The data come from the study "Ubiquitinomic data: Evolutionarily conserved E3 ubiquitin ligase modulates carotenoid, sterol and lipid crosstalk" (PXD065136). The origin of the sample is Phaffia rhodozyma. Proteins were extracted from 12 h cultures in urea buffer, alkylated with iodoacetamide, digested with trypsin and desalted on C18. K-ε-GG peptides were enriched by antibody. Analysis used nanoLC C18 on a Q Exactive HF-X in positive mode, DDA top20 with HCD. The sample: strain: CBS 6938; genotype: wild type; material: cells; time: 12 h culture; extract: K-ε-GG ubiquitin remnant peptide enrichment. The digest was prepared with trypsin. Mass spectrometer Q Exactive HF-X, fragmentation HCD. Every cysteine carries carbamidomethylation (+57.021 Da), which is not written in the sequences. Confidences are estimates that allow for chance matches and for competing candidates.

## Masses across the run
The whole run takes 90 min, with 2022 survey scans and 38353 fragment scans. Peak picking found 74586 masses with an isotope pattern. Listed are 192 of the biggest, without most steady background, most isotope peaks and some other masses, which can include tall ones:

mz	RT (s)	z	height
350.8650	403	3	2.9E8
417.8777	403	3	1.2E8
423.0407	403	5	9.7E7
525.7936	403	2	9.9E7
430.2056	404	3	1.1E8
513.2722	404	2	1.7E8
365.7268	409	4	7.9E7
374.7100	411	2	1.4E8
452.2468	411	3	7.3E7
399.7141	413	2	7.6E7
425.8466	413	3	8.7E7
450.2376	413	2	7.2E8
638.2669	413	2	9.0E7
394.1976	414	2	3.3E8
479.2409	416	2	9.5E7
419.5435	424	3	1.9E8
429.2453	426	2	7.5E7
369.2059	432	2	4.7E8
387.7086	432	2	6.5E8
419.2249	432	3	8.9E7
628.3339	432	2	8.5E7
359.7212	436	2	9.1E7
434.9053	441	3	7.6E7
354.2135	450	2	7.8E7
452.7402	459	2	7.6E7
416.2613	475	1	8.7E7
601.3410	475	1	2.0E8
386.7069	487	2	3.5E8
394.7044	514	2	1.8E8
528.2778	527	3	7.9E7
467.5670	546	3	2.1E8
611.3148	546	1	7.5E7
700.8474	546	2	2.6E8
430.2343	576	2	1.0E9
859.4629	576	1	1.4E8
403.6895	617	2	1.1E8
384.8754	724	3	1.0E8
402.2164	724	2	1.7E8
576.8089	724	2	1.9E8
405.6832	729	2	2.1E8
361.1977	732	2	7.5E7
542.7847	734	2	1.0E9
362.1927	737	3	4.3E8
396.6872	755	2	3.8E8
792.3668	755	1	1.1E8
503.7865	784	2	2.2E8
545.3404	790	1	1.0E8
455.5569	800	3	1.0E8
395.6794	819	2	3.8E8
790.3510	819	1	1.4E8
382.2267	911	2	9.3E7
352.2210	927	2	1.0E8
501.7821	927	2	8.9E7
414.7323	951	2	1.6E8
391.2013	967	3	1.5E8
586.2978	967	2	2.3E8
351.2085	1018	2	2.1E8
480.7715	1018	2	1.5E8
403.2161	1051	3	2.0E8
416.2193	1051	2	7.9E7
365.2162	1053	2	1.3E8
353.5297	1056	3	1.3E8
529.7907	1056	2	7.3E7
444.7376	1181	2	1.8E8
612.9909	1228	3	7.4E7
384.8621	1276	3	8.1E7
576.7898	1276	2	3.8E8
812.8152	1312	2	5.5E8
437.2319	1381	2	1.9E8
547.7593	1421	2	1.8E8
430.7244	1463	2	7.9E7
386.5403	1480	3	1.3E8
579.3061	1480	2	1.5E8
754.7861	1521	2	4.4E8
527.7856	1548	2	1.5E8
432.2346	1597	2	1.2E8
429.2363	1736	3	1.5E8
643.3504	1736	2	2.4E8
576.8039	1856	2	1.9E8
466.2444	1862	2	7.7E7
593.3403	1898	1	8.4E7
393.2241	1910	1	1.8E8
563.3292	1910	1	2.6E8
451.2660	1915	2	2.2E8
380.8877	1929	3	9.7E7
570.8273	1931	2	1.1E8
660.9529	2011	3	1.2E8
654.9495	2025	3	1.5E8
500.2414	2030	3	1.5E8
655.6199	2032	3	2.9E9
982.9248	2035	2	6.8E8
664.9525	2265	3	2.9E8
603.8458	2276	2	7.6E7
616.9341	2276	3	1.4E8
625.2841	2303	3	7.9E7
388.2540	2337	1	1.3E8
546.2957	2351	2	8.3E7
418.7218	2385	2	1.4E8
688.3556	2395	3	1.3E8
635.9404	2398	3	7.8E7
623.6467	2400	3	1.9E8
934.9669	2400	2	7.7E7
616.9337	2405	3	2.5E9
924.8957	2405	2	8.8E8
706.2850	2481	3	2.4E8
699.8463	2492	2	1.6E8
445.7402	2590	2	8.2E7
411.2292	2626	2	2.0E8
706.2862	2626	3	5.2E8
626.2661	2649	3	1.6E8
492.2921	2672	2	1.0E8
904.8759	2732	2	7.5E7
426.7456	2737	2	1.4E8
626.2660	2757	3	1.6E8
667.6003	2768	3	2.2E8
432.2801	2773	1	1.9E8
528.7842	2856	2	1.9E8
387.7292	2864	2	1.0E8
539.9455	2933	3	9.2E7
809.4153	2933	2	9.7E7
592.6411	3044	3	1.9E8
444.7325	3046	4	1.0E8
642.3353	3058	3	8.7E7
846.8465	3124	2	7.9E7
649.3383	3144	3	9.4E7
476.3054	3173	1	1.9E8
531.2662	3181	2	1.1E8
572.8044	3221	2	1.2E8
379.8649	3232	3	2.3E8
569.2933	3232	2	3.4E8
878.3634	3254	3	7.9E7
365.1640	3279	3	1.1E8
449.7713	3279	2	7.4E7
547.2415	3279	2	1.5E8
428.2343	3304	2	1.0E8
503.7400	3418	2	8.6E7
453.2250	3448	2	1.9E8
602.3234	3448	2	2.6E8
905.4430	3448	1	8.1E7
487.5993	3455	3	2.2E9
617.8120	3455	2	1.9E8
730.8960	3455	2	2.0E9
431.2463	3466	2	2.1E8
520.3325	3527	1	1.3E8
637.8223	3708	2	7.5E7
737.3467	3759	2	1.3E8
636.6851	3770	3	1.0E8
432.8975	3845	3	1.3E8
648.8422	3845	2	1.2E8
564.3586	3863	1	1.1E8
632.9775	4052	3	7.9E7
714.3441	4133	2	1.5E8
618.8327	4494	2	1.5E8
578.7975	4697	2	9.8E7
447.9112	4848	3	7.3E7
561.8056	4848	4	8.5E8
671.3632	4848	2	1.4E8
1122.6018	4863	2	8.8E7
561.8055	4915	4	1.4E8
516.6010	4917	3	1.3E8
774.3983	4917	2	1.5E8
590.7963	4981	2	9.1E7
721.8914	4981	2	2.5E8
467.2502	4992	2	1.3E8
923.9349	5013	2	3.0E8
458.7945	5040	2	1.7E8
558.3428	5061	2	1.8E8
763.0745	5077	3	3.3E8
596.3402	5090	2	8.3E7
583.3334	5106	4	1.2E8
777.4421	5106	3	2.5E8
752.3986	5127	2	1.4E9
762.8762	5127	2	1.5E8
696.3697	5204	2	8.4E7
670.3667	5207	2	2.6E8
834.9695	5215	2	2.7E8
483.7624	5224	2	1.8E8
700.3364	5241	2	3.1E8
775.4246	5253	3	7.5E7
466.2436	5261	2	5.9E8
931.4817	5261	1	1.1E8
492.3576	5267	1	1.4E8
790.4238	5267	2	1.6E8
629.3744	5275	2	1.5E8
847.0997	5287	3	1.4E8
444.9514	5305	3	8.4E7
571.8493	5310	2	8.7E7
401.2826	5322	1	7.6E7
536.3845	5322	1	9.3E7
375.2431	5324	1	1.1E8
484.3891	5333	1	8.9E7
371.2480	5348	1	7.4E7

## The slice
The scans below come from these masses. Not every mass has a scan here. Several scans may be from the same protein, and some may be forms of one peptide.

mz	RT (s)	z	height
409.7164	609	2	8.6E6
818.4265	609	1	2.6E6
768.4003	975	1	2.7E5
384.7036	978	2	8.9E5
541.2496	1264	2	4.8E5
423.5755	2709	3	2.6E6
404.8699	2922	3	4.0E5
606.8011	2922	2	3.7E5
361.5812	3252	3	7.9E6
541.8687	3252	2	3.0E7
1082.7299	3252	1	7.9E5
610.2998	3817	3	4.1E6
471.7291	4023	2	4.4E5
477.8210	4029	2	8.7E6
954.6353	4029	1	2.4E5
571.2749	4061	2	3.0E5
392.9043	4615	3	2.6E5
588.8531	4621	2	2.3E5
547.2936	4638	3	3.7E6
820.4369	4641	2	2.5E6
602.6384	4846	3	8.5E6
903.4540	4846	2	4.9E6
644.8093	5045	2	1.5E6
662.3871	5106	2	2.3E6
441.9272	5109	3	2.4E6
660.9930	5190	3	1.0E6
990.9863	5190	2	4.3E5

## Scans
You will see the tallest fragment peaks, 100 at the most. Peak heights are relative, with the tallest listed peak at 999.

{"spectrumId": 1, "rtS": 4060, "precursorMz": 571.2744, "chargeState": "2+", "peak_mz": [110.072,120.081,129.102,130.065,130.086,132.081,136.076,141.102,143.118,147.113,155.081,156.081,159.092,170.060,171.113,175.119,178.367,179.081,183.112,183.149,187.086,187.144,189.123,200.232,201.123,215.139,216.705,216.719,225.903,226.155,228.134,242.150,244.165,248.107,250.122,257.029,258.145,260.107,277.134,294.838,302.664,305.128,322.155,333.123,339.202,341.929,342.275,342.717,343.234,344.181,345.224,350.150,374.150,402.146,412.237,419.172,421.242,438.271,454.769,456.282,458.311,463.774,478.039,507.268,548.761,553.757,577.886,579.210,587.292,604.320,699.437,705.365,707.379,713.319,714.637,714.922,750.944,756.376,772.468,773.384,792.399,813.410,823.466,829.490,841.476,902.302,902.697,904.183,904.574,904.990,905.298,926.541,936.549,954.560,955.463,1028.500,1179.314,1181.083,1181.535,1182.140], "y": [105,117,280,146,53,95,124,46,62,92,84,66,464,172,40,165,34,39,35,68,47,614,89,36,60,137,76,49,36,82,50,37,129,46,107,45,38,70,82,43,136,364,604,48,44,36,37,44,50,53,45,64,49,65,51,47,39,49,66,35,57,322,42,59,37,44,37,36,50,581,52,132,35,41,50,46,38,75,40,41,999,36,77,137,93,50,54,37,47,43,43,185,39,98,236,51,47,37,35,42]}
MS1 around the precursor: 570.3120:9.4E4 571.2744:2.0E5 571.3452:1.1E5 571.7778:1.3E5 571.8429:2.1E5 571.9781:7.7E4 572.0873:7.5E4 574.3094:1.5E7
Top hit: WYSTPFANR
ID confidence: secure, 99%
From: Uncharacterized conserved protein (A0A0F7SEN9, Phaffia rhodozyma)
Ion assignments: {"120.081": "F immonium", "136.076": "Y immonium", "159.092": "W immonium", "175.119": "y(1)", "302.664": "y(5) 2+", "322.155": "a(2)", "344.181": "y(6)-H2O 2+", "350.150": "b(2)", "419.172": "b(3)-H2O", "507.268": "y(4)", "587.292": "y(5)-NH3", "604.320": "y(5)", "705.365": "y(6)", "792.399": "y(7)", "955.463": "y(8)"}

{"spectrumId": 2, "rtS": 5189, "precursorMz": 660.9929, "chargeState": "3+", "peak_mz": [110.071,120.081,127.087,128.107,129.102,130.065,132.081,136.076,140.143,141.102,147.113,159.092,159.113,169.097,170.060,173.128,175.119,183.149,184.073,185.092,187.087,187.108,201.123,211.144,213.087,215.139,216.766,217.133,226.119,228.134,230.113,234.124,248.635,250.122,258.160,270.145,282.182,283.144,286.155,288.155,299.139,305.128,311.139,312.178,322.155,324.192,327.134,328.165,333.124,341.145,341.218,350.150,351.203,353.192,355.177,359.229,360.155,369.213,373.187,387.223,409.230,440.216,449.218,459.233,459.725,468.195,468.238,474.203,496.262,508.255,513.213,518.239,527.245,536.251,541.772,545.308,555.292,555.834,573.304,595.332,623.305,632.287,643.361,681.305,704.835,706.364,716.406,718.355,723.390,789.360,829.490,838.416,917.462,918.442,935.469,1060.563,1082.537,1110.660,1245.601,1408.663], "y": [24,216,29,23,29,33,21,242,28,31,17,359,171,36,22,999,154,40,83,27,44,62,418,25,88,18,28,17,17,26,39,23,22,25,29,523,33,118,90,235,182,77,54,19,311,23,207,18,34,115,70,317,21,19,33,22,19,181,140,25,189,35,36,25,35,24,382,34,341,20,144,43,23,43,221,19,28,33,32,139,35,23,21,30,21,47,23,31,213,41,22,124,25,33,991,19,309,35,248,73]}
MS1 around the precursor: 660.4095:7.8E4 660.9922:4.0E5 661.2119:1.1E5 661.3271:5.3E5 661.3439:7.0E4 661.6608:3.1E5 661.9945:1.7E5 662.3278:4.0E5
Top hit: SLSVWYYFPDQVSPHR
ID confidence: secure, 99%
From: 5'-3' exoribonuclease (A0A0F7SIS8, Phaffia rhodozyma)
Ion assignments: {"110.071": "H immonium", "120.081": "F immonium", "136.076": "Y immonium", "159.092": "W immonium", "159.113": "int SV-CO", "169.097": "int SV-H2O", "173.128": "a(2)", "175.119": "y(1)", "185.092": "int SP", "187.108": "int SV", "201.123": "b(2)", "213.087": "int PD", "228.134": "int QV", "248.635": "y(4) 2+", "258.160": "int VW-CO", "270.145": "b(3)-H2O", "283.144": "int YF-CO", "286.155": "int VW", "288.155": "b(3)", "299.139": "int YY-CO", "311.139": "int YF", "312.178": "y(2)", "322.155": "int WY-CO", "327.134": "int YY", "341.145": "int PDQ", "350.150": "int WY", "353.192": "y(6)-H2O 2+", "355.177": "int SVW-H2O", "359.229": "a(4)", "360.155": "int FPD", "369.213": "b(4)-H2O", "373.187": "int SVW", "387.223": "b(4)", "409.230": "y(3)", "440.216": "int PDQV", "449.218": "int VWY", "459.233": "y(8)-H2O 2+", "459.725": "y(8)-NH3 2+", "468.238": "y(8) 2+", "474.203": "int YYF", "496.262": "y(4)", "513.213": "int WYY", "527.245": "int PDQVS", "536.251": "int SVWY", "541.772": "y(9) 2+", "545.308": "a(5)", "555.292": "b(5)-H2O", "573.304": "b(5)", "595.332": "y(5)", "623.305": "y(10) 2+", "704.835": "y(11) 2+", "706.364": "y(6)-NH3", "718.355": "b(6)-H2O", "723.390": "y(6)", "789.360": "y(12)-NH3 2+", "838.416": "y(7)", "917.462": "y(8)-H2O", "918.442": "y(8)-NH3", "935.469": "y(8)", "1082.537": "y(9)", "1245.601": "y(10)", "1408.663": "y(11)"}

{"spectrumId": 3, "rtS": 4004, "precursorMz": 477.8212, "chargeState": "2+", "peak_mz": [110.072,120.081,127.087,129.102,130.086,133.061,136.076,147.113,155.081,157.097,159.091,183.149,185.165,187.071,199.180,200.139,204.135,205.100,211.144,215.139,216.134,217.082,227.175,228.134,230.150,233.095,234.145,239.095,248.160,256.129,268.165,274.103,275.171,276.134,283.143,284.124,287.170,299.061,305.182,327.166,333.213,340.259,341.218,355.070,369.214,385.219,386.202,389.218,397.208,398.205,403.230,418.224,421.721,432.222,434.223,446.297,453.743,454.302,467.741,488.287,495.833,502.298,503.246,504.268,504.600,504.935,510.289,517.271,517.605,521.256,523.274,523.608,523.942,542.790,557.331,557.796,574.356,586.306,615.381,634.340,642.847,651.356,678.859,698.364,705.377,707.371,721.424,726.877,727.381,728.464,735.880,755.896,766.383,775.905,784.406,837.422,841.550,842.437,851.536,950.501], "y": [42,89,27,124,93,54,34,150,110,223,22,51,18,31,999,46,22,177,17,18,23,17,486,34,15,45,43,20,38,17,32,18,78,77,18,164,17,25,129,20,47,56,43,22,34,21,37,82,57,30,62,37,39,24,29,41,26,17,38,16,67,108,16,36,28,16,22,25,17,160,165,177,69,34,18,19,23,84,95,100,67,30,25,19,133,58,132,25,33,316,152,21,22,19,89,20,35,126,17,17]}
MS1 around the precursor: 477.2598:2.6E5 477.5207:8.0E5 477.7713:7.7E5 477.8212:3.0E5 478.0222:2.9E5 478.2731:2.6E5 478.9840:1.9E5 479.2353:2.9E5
Top hit: IILLVQAGK
ID confidence: secure, 99%
From: 6-phosphogluconate dehydrogenase, decarboxylating (A0A0F7SL06, Phaffia rhodozyma)
Ion assignments: {"129.102": "y(1)-H2O", "130.086": "y(1)-NH3", "147.113": "y(1)", "199.180": "a(2)", "204.135": "y(2)", "227.175": "b(2)", "275.171": "y(3)", "340.259": "b(3)", "341.218": "int LVQ", "385.219": "y(4)-H2O", "386.202": "y(4)-NH3", "403.230": "y(4)", "454.302": "int LLVQ", "502.298": "y(5)", "615.381": "y(6)", "728.464": "y(7)", "841.550": "y(8)"}

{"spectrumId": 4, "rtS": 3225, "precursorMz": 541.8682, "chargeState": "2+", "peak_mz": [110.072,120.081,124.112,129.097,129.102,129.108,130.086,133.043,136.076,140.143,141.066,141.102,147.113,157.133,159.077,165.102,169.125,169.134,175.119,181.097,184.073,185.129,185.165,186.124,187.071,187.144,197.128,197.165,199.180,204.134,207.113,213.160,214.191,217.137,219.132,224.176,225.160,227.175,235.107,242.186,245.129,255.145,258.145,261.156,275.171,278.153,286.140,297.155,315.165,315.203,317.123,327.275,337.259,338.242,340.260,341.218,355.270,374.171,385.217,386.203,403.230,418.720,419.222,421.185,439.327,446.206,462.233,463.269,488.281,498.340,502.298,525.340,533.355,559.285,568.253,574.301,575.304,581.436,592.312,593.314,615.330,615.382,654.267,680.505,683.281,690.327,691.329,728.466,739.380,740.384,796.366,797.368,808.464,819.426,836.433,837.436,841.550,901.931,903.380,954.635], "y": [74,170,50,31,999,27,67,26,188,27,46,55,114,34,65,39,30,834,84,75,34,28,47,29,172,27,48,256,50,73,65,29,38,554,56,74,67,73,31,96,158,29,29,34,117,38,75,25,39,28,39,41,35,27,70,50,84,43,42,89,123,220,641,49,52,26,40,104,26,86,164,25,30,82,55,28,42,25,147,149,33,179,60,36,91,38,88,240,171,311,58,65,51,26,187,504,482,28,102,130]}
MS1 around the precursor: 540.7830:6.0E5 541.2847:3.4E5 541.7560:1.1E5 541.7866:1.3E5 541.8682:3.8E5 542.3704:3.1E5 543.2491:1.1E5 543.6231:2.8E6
Against scan 3, this peptide measures about 128.09 Da heavier. Recurring here: that scan's y(1), y(2), y(3), y(4), y(5), y(6), y(7) and y(8). Moved by the same mass: that scan's b(2) to 355.270 (b(3) here).
Top hit: KIILLVQAGK
ID confidence: secure, 99%
From: 6-phosphogluconate dehydrogenase, decarboxylating (A0A0F7SL06, Phaffia rhodozyma)
Ion assignments: {"129.102": "y(1)-H2O", "130.086": "y(1)-NH3", "147.113": "y(1)", "186.124": "y(2)-H2O", "204.134": "y(2)", "214.191": "a(2)", "224.176": "b(2)-H2O", "225.160": "b(2)-NH3", "242.186": "b(2)", "258.145": "y(3)-NH3", "275.171": "y(3)", "327.275": "a(3)", "337.259": "b(3)-H2O", "338.242": "b(3)-NH3", "340.260": "int IIL", "341.218": "int LVQ", "355.270": "b(3)", "385.217": "y(4)-H2O", "386.203": "y(4)-NH3", "403.230": "y(4)", "439.327": "int ILLV", "502.298": "y(5)", "533.355": "parent-NH3 2+", "581.436": "b(5)", "615.382": "y(6)", "680.505": "b(6)", "728.466": "y(7)", "841.550": "y(8)", "954.635": "y(9)"}

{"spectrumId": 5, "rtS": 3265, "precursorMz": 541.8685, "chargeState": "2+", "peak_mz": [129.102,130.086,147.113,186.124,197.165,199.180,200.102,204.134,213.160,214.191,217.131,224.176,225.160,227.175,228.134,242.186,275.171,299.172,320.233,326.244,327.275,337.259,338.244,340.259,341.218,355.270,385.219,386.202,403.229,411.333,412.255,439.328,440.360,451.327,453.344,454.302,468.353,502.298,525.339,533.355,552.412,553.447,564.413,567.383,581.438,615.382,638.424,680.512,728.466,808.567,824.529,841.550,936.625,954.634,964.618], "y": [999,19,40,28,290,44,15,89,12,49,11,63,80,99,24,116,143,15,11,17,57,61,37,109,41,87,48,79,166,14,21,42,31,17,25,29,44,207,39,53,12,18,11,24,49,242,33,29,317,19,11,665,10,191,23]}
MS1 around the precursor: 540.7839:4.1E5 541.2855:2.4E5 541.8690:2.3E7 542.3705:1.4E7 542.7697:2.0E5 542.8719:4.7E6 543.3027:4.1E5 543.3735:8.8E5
Same precursor as scan 4. Recurring here: that scan's y(2), y(3), y(4), y(5), y(6), y(7), y(8) and y(9).
Top hit: KIILLVQAGK
ID confidence: secure, 99%
From: 6-phosphogluconate dehydrogenase, decarboxylating (A0A0F7SL06, Phaffia rhodozyma)
Ion assignments: {"129.102": "y(1)-H2O", "130.086": "y(1)-NH3", "147.113": "y(1)", "186.124": "y(2)-H2O", "199.180": "int II-CO", "200.102": "int QA", "204.134": "y(2)", "213.160": "int LV", "214.191": "a(2)", "224.176": "b(2)-H2O", "225.160": "b(2)-NH3", "227.175": "int II", "228.134": "int VQ", "242.186": "b(2)", "275.171": "y(3)", "299.172": "int VQA", "326.244": "int LLV", "327.275": "a(3)", "337.259": "b(3)-H2O", "338.244": "b(3)-NH3", "340.259": "int IIL", "341.218": "int LVQ", "355.270": "b(3)", "385.219": "y(4)-H2O", "386.202": "y(4)-NH3", "403.229": "y(4)", "412.255": "int LVQA", "439.328": "int ILLV", "440.360": "a(4)", "451.327": "b(4)-NH3", "453.344": "int IILL", "454.302": "int LLVQ", "468.353": "b(4)", "502.298": "y(5)", "533.355": "parent-NH3 2+", "553.447": "a(5)", "564.413": "b(5)-NH3", "581.438": "b(5)", "615.382": "y(6)", "680.512": "b(6)", "728.466": "y(7)", "808.567": "b(7)", "824.529": "y(8)-NH3", "841.550": "y(8)", "936.625": "b(9)", "954.634": "y(9)"}

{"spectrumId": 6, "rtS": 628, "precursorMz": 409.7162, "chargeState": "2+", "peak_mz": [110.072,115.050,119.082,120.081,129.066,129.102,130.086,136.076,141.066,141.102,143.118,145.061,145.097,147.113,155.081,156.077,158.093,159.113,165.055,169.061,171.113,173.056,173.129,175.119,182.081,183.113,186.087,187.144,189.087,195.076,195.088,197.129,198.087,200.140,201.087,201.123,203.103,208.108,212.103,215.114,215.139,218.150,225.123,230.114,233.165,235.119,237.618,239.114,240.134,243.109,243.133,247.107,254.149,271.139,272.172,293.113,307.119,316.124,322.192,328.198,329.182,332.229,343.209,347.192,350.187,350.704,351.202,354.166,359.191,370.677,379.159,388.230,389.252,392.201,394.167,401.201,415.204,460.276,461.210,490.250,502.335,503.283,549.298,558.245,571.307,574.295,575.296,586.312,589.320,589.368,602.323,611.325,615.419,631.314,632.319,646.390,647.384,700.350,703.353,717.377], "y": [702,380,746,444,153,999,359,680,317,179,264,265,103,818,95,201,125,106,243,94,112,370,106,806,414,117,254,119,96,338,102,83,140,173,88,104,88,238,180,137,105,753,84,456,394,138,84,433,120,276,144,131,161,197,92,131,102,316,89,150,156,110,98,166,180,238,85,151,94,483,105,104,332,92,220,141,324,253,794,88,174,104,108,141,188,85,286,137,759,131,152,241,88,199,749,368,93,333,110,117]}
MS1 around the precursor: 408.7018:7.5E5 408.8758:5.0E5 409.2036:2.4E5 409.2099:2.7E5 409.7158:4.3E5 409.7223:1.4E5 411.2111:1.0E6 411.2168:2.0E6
Top hit: TQELEAK
ID confidence: secure, 99%
From: 6-phosphogluconate dehydrogenase, decarboxylating (A0A0F7SL06, Phaffia rhodozyma)
Ion assignments: {"129.102": "y(1)-H2O", "130.086": "y(1)-NH3", "147.113": "y(1)", "200.140": "y(2)-H2O", "201.123": "y(2)-NH3", "212.103": "b(2)-H2O", "218.150": "y(2)", "230.114": "b(2)", "329.182": "y(3)-H2O", "347.192": "y(3)", "350.187": "y(6)-H2O 2+", "359.191": "y(6) 2+", "401.201": "parent-NH3 2+", "460.276": "y(4)", "571.307": "y(5)-H2O", "589.320": "y(5)", "700.350": "y(6)-NH3", "717.377": "y(6)"}

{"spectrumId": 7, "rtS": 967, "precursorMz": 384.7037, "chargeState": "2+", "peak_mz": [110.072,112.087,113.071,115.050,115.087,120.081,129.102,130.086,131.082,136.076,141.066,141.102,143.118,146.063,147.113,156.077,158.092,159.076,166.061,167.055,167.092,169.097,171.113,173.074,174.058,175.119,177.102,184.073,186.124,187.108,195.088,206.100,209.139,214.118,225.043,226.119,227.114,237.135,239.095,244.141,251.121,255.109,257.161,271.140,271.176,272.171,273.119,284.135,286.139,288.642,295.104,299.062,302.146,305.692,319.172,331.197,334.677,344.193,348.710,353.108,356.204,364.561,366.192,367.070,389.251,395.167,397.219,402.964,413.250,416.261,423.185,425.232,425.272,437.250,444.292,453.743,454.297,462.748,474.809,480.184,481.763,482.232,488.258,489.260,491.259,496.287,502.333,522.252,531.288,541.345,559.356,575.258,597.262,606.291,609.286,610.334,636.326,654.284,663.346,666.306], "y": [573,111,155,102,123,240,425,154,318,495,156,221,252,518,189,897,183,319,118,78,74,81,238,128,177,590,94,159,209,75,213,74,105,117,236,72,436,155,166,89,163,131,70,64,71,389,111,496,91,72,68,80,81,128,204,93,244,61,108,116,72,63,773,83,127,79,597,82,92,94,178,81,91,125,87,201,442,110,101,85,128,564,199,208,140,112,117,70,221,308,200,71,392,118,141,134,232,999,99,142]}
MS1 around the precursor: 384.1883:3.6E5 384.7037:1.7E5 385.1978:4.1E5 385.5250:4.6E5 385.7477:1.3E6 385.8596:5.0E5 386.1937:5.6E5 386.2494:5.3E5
Top hit: GTNVIGAH
ID confidence: secure, 99%
From: 6-phosphogluconate dehydrogenase, decarboxylating (A0A0F7SL06, Phaffia rhodozyma)
Ion assignments: {"110.072": "H immonium", "131.082": "a(2)", "141.066": "b(2)-H2O", "156.077": "y(1)", "159.076": "b(2)", "227.114": "y(2)", "255.109": "b(3)-H2O", "273.119": "b(3)", "284.135": "y(3)", "397.219": "y(4)", "496.287": "y(5)", "610.334": "y(6)"}

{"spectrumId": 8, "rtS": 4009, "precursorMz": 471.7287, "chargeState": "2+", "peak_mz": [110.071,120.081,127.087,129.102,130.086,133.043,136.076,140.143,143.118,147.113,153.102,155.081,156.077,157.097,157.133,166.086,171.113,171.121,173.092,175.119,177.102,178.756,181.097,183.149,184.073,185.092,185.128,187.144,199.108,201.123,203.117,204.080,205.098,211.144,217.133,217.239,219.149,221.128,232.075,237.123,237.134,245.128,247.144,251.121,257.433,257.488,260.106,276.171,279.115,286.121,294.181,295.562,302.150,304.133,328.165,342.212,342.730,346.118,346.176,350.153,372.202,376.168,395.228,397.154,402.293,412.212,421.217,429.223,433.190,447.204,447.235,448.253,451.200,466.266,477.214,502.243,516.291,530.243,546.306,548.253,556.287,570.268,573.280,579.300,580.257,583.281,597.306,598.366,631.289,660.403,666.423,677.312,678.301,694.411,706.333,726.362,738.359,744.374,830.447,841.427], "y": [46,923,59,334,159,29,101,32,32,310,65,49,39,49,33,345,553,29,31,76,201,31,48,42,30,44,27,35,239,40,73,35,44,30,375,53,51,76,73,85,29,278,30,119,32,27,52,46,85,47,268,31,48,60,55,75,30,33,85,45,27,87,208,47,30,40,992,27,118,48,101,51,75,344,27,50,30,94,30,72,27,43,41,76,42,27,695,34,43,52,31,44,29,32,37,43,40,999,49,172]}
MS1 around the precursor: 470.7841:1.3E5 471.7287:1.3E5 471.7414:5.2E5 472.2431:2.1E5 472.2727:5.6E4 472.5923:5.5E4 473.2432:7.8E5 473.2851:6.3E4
Top hit: GFK[GG]VCAF
ID confidence: uncertain, 55%
From: 6-phosphogluconate dehydrogenase, decarboxylating (A0A0F7SL06, Phaffia rhodozyma), if the peptide is right
Ion assignments: {"120.081": "F immonium", "133.043": "C(cam) immonium", "166.086": "y(1)", "177.102": "a(2)", "205.098": "b(2)", "237.123": "y(2)", "397.154": "y(3)", "429.223": "b(3)-H2O", "447.235": "b(3)", "546.306": "b(4)", "706.333": "b(5)", "738.359": "y(5)"}

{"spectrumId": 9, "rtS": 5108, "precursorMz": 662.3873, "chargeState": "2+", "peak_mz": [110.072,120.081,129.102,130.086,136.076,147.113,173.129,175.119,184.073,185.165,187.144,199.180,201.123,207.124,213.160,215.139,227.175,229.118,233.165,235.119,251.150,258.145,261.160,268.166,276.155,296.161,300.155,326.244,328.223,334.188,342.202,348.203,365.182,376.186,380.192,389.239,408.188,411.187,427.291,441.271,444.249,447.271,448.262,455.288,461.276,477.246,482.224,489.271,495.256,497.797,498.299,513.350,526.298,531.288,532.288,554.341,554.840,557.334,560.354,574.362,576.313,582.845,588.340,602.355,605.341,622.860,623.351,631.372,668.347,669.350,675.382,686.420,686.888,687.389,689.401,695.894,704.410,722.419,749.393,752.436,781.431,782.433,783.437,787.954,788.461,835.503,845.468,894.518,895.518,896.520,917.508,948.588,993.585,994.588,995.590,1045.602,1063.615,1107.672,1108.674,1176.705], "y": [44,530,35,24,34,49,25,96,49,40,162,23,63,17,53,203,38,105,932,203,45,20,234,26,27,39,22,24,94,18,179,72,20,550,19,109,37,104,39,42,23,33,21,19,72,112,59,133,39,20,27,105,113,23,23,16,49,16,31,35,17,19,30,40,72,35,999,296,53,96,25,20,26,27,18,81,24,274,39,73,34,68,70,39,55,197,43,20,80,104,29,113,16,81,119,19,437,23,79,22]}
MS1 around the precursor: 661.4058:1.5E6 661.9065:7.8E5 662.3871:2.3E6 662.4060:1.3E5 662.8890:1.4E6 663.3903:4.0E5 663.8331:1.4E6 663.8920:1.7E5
Top hit: FIDLLVPHLEK
ID confidence: secure, 99%
From: 6-phosphogluconate dehydrogenase, decarboxylating (A0A0F7SL06, Phaffia rhodozyma)
Ion assignments: {"110.072": "H immonium", "120.081": "F immonium", "129.102": "y(1)-H2O", "130.086": "y(1)-NH3", "147.113": "y(1)", "185.165": "int LV-CO", "199.180": "int LL-CO", "201.123": "int ID-CO", "207.124": "int PH-CO", "213.160": "int LV", "227.175": "int LL", "229.118": "int ID", "233.165": "a(2)", "235.119": "int PH", "251.150": "int HL", "258.145": "y(2)-H2O", "261.160": "b(2)", "276.155": "y(2)", "326.244": "int LLV", "334.188": "int VPH", "342.202": "int IDL", "348.203": "int PHL", "376.186": "b(3)", "380.192": "int HLE", "389.239": "y(3)", "441.271": "int DLLV", "447.271": "int LVPH", "455.288": "int IDLL", "461.276": "a(4)", "477.246": "int PHLE", "489.271": "b(4)", "526.298": "y(4)", "574.362": "a(5)", "602.355": "b(5)", "605.341": "y(5)-H2O", "623.351": "y(5)", "704.410": "y(6)-H2O", "722.419": "y(6)", "835.503": "y(7)", "948.588": "y(8)", "1045.602": "y(9)-H2O", "1063.615": "y(9)", "1176.705": "y(10)"}

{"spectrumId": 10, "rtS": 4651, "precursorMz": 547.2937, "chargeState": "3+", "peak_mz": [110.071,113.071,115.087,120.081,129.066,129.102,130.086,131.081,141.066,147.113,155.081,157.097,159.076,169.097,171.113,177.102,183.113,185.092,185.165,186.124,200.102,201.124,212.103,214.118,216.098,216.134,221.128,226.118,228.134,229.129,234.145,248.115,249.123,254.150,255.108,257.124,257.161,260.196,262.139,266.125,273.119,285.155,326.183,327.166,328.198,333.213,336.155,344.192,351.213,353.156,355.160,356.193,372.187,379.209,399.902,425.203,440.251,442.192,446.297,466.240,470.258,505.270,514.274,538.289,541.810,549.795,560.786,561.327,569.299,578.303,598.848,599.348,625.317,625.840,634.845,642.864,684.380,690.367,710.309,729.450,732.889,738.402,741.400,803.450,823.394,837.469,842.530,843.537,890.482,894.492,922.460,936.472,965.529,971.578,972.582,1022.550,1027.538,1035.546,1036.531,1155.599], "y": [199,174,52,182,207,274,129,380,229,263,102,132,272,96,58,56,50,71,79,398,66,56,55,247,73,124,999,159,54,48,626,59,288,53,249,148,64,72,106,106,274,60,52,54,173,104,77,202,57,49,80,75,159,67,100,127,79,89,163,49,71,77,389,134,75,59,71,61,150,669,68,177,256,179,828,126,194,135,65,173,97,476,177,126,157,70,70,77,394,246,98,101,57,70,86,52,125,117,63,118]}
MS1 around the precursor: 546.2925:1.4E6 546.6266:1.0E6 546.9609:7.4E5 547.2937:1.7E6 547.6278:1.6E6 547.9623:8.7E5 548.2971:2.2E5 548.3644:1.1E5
Relative to scan 7, this peptide measures about 871.47 Da heavier. Shared peaks include scan 7's b(2) and b(3). Shifted by that mass: scan 7's y(1) to 1027.538 (y(9) here), y(3) to 1155.599 (y(11) here).
Top hit: GTNVIGAHSIEDLVSK
ID confidence: secure, 99%
From: 6-phosphogluconate dehydrogenase, decarboxylating (A0A0F7SL06, Phaffia rhodozyma)
Ion assignments: {"110.071": "H immonium", "129.066": "int GA", "129.102": "y(1)-H2O", "130.086": "y(1)-NH3", "131.081": "a(2)", "141.066": "b(2)-H2O", "147.113": "y(1)", "159.076": "b(2)", "171.113": "int IG", "183.113": "int SI-H2O", "186.124": "int NV-CO", "201.124": "int SI", "214.118": "int NV", "216.098": "int TN", "216.134": "y(2)-H2O", "234.145": "y(2)", "255.108": "b(3)-H2O", "266.125": "int GAH", "273.119": "b(3)", "333.213": "y(3)", "344.192": "a(4)", "353.156": "int GAHS", "355.160": "b(4)-NH3", "372.187": "b(4)", "379.209": "int IGAH", "446.297": "y(4)", "505.270": "y(9)-H2O 2+", "514.274": "y(9) 2+", "549.795": "y(10) 2+", "561.327": "y(5)", "569.299": "y(11)-H2O 2+", "578.303": "y(11) 2+", "625.840": "y(12)-H2O 2+", "634.845": "y(12) 2+", "684.380": "y(13) 2+", "690.367": "y(6)", "732.889": "y(14)-NH3 2+", "741.400": "y(14) 2+", "803.450": "y(7)", "890.482": "y(8)", "1027.538": "y(9)", "1155.599": "y(11)"}

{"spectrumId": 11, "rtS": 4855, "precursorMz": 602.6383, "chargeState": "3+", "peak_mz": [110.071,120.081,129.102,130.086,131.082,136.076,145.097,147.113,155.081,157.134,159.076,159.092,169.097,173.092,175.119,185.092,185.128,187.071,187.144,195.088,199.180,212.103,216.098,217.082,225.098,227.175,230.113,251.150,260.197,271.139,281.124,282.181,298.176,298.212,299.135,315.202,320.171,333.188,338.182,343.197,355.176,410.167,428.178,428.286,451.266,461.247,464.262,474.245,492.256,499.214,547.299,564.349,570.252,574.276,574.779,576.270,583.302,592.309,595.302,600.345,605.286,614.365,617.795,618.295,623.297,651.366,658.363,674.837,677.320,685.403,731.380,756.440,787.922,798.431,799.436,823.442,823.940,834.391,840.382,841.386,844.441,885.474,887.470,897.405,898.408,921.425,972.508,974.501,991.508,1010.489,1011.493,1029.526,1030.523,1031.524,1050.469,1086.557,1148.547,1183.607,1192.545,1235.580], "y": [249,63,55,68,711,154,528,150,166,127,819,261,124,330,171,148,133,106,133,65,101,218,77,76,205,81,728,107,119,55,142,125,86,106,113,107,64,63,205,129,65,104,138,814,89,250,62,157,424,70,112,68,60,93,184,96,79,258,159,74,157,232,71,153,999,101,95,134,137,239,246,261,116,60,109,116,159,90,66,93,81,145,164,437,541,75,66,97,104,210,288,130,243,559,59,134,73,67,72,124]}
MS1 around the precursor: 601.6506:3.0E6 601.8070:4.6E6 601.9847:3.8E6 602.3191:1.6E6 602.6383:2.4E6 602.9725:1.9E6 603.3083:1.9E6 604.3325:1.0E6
Top hit: HGPSLMPGGSEAAWPAIK
ID confidence: secure, 99%
From: 6-phosphogluconate dehydrogenase, decarboxylating (A0A0F7SL06, Phaffia rhodozyma)
Ion assignments: {"110.071": "H immonium", "129.102": "y(1)-H2O", "130.086": "y(1)-NH3", "147.113": "y(1)", "159.092": "W immonium", "195.088": "b(2)", "212.103": "int PGG", "260.197": "y(2)", "282.181": "int PAI", "298.176": "int PSL", "299.135": "int PGGS", "355.176": "int AWP", "428.178": "int PGGSE", "428.286": "y(4)", "464.262": "a(5)", "474.245": "b(5)-H2O", "492.256": "b(5)", "499.214": "int PGGSEA", "583.302": "y(12)-H2O 2+", "592.309": "y(12) 2+", "595.302": "a(6)", "605.286": "b(6)-H2O", "614.365": "y(5)", "623.297": "b(6)", "685.403": "y(6)", "756.440": "y(7)", "834.391": "b(9)", "885.474": "y(8)", "921.425": "b(10)", "972.508": "y(9)", "1029.526": "y(10)", "1050.469": "b(11)", "1086.557": "y(11)", "1183.607": "y(12)", "1192.545": "b(13)"}
Probably co-isolated: SAALLLSHLGYTDQASR (3+, m/z 601.65): b(2) 159.076, y(1) 175.119, b(3) 230.113, y(3) 333.188, b(4) 343.197, y(4) 461.247, y(5) 576.270, y(6) 677.320, y(7) 840.382, y(8) 897.405, y(9) 1010.489

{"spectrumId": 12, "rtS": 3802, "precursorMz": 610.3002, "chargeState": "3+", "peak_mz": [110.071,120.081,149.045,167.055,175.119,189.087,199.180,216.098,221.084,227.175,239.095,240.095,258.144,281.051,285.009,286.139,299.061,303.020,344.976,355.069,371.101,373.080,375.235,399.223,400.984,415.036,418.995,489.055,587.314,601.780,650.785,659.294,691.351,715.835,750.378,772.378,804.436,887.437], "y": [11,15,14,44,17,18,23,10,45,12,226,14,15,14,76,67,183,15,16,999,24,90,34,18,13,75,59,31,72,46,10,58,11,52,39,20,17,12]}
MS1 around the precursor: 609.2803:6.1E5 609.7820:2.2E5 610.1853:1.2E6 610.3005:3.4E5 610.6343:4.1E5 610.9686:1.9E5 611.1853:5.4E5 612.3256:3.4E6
Top hit: GDIIIDGGNSHYPDSIR
ID confidence: secure, 99%
From: 6-phosphogluconate dehydrogenase, decarboxylating (A0A0F7SL06, Phaffia rhodozyma)
Ion assignments: {"110.071": "H immonium", "175.119": "y(1)", "258.144": "a(3)", "286.139": "b(3)", "375.235": "y(3)", "399.223": "b(4)", "587.314": "y(5)", "601.780": "y(11) 2+", "650.785": "y(12)-NH3 2+", "659.294": "y(12) 2+", "715.835": "y(13) 2+", "750.378": "y(6)", "772.378": "y(14) 2+", "887.437": "y(7)"}

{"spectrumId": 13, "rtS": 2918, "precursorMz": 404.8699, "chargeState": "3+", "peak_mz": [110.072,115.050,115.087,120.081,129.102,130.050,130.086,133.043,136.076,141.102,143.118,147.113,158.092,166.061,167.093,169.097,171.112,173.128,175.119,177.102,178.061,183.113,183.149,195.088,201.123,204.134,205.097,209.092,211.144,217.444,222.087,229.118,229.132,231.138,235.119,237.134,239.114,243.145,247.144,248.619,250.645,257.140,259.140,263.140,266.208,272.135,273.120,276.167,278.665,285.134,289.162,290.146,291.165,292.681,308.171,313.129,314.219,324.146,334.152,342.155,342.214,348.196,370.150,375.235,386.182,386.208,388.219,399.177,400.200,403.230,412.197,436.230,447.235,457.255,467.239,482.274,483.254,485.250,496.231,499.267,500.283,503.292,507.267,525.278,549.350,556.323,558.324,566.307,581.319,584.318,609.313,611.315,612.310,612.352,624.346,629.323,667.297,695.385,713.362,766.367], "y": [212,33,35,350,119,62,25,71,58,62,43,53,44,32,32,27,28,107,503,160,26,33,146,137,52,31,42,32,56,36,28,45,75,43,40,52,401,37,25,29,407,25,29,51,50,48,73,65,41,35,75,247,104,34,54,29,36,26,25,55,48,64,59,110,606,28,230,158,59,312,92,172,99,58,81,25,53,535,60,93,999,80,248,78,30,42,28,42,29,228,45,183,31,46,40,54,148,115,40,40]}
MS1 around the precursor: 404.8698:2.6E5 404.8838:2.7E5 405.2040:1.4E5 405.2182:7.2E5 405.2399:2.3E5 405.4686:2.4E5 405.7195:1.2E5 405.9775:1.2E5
Top hit: GFK[GG]VCAFNR
ID confidence: secure, 99%
From: 6-phosphogluconate dehydrogenase, decarboxylating (A0A0F7SL06, Phaffia rhodozyma)
Ion assignments: {"120.081": "F immonium", "133.043": "C(cam) immonium", "158.092": "y(1)-NH3", "175.119": "y(1)", "177.102": "a(2)", "205.097": "b(2)", "272.135": "y(2)-NH3", "289.162": "y(2)", "334.152": "y(5) 2+", "436.230": "y(3)", "447.235": "b(3)", "507.267": "y(4)", "667.297": "y(5)", "766.367": "y(6)"}
Probably co-isolated: THFVVEPIDR (3+, m/z 404.88): b(2) 239.114, y(2) 290.146, b(3) 386.182, y(3) 403.230, b(4) 485.250, y(4) 500.283, b(5) 584.318, y(5) 629.323, b(6) 713.362

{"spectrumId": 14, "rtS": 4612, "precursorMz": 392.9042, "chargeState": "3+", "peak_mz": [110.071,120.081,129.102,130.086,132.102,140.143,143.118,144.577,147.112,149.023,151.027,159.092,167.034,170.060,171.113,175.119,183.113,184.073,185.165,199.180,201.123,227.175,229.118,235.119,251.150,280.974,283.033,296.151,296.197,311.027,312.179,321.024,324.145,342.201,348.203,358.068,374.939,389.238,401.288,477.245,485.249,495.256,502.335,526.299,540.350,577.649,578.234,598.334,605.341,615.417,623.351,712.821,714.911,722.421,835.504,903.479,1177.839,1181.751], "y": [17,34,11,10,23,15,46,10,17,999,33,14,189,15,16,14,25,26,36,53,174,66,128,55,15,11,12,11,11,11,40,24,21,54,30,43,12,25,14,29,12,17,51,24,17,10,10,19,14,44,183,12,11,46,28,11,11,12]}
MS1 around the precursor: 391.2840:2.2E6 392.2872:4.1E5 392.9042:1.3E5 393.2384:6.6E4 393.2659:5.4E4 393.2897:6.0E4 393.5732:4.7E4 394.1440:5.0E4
Relative to scan 9, the neutral mass is about 147.07 Da lighter. Shared peaks include that scan's y(1), y(3), y(4), y(5), y(6) and y(7). Moved by the same mass: scan 9's b(3) to 229.118 (b(2) here), b(4) to 342.201 (b(3) here).
Top hit: IDLLVPHLEK
ID confidence: secure, 99%
From: 6-phosphogluconate dehydrogenase, decarboxylating (A0A0F7SL06, Phaffia rhodozyma)
Ion assignments: {"110.071": "H immonium", "129.102": "y(1)-H2O", "130.086": "y(1)-NH3", "147.112": "y(1)", "201.123": "a(2)", "229.118": "b(2)", "312.179": "y(5) 2+", "342.201": "b(3)", "348.203": "int PHL", "389.238": "y(3)", "477.245": "int PHLE", "526.299": "y(4)", "605.341": "y(5)-H2O", "623.351": "y(5)", "722.421": "y(6)", "835.504": "y(7)"}

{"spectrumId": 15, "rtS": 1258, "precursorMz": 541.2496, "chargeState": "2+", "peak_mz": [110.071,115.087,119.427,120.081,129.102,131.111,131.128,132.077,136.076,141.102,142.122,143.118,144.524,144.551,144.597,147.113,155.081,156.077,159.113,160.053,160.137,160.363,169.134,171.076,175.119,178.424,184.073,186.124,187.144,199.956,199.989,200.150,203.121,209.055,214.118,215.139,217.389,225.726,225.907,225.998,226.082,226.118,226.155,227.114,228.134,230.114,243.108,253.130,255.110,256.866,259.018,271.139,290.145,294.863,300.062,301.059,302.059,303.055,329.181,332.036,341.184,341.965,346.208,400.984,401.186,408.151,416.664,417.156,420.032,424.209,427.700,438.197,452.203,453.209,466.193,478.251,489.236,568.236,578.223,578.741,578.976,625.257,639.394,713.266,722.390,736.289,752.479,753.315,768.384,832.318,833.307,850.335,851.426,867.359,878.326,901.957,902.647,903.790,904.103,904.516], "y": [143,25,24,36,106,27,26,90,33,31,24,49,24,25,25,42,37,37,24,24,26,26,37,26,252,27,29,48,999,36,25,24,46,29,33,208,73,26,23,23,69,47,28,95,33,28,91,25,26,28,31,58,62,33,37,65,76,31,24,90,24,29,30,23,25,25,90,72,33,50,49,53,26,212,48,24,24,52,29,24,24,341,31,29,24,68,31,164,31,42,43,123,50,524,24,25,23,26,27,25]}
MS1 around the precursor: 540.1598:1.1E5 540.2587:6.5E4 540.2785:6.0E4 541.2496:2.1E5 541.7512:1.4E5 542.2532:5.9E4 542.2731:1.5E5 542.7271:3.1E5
Top hit: TLNQGDYDR
ID confidence: secure, 99%
From: 5'-3' exoribonuclease (A0A0F7SIS8, Phaffia rhodozyma)
Ion assignments: {"136.076": "Y immonium", "175.119": "y(1)", "187.144": "a(2)", "215.139": "b(2)", "228.134": "int LN", "243.108": "int NQ", "290.145": "y(2)", "329.181": "b(3)", "453.209": "y(3)", "568.236": "y(4)", "625.257": "y(5)", "736.289": "y(6)-NH3", "753.315": "y(6)", "850.335": "y(7)-NH3", "867.359": "y(7)"}

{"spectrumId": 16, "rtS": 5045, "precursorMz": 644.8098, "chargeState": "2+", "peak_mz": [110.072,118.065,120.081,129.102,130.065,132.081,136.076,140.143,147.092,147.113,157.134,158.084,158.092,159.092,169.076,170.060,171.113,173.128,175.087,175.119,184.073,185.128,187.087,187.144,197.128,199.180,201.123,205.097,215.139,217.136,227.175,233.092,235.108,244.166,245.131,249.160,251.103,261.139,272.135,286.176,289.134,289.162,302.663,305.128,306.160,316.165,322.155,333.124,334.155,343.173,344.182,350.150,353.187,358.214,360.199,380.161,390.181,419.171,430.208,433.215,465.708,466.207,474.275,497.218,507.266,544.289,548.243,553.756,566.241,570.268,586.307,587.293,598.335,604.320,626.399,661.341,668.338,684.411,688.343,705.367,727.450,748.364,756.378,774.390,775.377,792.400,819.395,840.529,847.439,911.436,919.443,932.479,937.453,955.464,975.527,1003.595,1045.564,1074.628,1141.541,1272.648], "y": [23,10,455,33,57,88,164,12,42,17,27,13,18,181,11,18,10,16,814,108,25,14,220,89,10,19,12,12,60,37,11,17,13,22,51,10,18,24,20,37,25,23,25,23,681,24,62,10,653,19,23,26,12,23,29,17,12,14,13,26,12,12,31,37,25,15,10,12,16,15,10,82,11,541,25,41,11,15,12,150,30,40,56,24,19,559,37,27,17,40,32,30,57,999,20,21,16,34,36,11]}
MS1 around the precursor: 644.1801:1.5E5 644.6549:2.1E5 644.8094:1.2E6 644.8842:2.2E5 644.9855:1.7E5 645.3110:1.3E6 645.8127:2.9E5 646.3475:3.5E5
Relative to scan 1, the neutral mass is about 147.07 Da heavier. Shared peaks include scan 1's y(1), y(4), y(5), y(5) 2+, y(6), y(7) and y(8). Shifted by that mass: that scan's b(2) to 497.218 (b(3) here).
Top hit: FWYSTPFANR
ID confidence: secure, 99%
From: Uncharacterized conserved protein (A0A0F7SEN9, Phaffia rhodozyma)
Ion assignments: {"120.081": "F immonium", "136.076": "Y immonium", "158.092": "y(1)-NH3", "159.092": "W immonium", "175.119": "y(1)", "233.092": "int YS-H2O", "251.103": "int YS", "272.135": "y(2)-NH3", "289.162": "y(2)", "302.663": "y(5) 2+", "306.160": "a(2)", "316.165": "int PFA", "322.155": "int WY-CO", "334.155": "b(2)", "343.173": "y(3)-NH3", "344.182": "y(6)-H2O 2+", "350.150": "int WY", "353.187": "y(6) 2+", "360.199": "y(3)", "430.208": "int PFAN", "497.218": "b(3)", "507.266": "y(4)", "566.241": "b(4)-H2O", "587.293": "y(5)-NH3", "604.320": "y(5)", "688.343": "y(6)-NH3", "705.367": "y(6)", "774.390": "y(7)-H2O", "775.377": "y(7)-NH3", "792.400": "y(7)", "937.453": "y(8)-H2O", "955.464": "y(8)", "1141.541": "y(9)"}

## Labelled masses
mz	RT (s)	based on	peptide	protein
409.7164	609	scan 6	TQELEAK	6-phosphogluconate dehydrogenase, decarboxylating (A0A0F7SL06)
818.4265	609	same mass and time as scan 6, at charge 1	TQELEAK	6-phosphogluconate dehydrogenase, decarboxylating (A0A0F7SL06)
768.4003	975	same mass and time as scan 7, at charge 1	GTNVIGAH	6-phosphogluconate dehydrogenase, decarboxylating (A0A0F7SL06)
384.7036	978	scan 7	GTNVIGAH	6-phosphogluconate dehydrogenase, decarboxylating (A0A0F7SL06)
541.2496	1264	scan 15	TLNQGDYDR	5'-3' exoribonuclease (A0A0F7SIS8)
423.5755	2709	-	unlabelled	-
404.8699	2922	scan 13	GFK[GG]VCAFNR	6-phosphogluconate dehydrogenase, decarboxylating (A0A0F7SL06)
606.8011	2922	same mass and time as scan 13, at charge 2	GFK[GG]VCAFNR	6-phosphogluconate dehydrogenase, decarboxylating (A0A0F7SL06)
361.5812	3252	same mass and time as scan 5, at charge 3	KIILLVQAGK	6-phosphogluconate dehydrogenase, decarboxylating (A0A0F7SL06)
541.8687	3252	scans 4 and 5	KIILLVQAGK	6-phosphogluconate dehydrogenase, decarboxylating (A0A0F7SL06)
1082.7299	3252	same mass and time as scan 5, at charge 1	KIILLVQAGK	6-phosphogluconate dehydrogenase, decarboxylating (A0A0F7SL06)
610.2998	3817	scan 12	GDIIIDGGNSHYPDSIR	6-phosphogluconate dehydrogenase, decarboxylating (A0A0F7SL06)
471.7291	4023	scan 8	GFK[GG]VCAF (uncertain)	6-phosphogluconate dehydrogenase, decarboxylating (A0A0F7SL06), if the peptide is right
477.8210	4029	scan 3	IILLVQAGK	6-phosphogluconate dehydrogenase, decarboxylating (A0A0F7SL06)
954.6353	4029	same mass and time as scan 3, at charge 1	IILLVQAGK	6-phosphogluconate dehydrogenase, decarboxylating (A0A0F7SL06)
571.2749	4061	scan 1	WYSTPFANR	Uncharacterized conserved protein (A0A0F7SEN9)
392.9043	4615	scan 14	IDLLVPHLEK	6-phosphogluconate dehydrogenase, decarboxylating (A0A0F7SL06)
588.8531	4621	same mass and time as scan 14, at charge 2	IDLLVPHLEK	6-phosphogluconate dehydrogenase, decarboxylating (A0A0F7SL06)
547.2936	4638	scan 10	GTNVIGAHSIEDLVSK	6-phosphogluconate dehydrogenase, decarboxylating (A0A0F7SL06)
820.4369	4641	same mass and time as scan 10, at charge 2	GTNVIGAHSIEDLVSK	6-phosphogluconate dehydrogenase, decarboxylating (A0A0F7SL06)
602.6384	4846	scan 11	HGPSLMPGGSEAAWPAIK	6-phosphogluconate dehydrogenase, decarboxylating (A0A0F7SL06)
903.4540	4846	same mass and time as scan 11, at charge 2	HGPSLMPGGSEAAWPAIK	6-phosphogluconate dehydrogenase, decarboxylating (A0A0F7SL06)
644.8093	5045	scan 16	FWYSTPFANR	Uncharacterized conserved protein (A0A0F7SEN9)
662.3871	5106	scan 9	FIDLLVPHLEK	6-phosphogluconate dehydrogenase, decarboxylating (A0A0F7SL06)
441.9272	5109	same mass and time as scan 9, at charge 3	FIDLLVPHLEK	6-phosphogluconate dehydrogenase, decarboxylating (A0A0F7SL06)
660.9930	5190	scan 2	SLSVWYYFPDQVSPHR	5'-3' exoribonuclease (A0A0F7SIS8)
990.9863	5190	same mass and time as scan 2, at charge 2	SLSVWYYFPDQVSPHR	5'-3' exoribonuclease (A0A0F7SIS8)

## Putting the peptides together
- Scans 1 and 16: 2 peptides of Uncharacterized conserved protein (A0A0F7SEN9, Phaffia rhodozyma). These scans cover residues 83-92 of its 288 residues.
- Scans 2 and 15: 2 peptides of 5'-3' exoribonuclease (A0A0F7SIS8, Phaffia rhodozyma). These scans cover residues 863-878 and 891-899 of its 1104 residues.
- Scans 3, 4, 5, 6, 7, 9, 10, 11, 12, 13 and 14: 10 peptides of 6-phosphogluconate dehydrogenase, decarboxylating (A0A0F7SL06, Phaffia rhodozyma). These scans cover residues 25-33, 48-63, 69-78, 83-110, 112-118 and 136-153 of its 492 residues. Scan 8 may belong here too.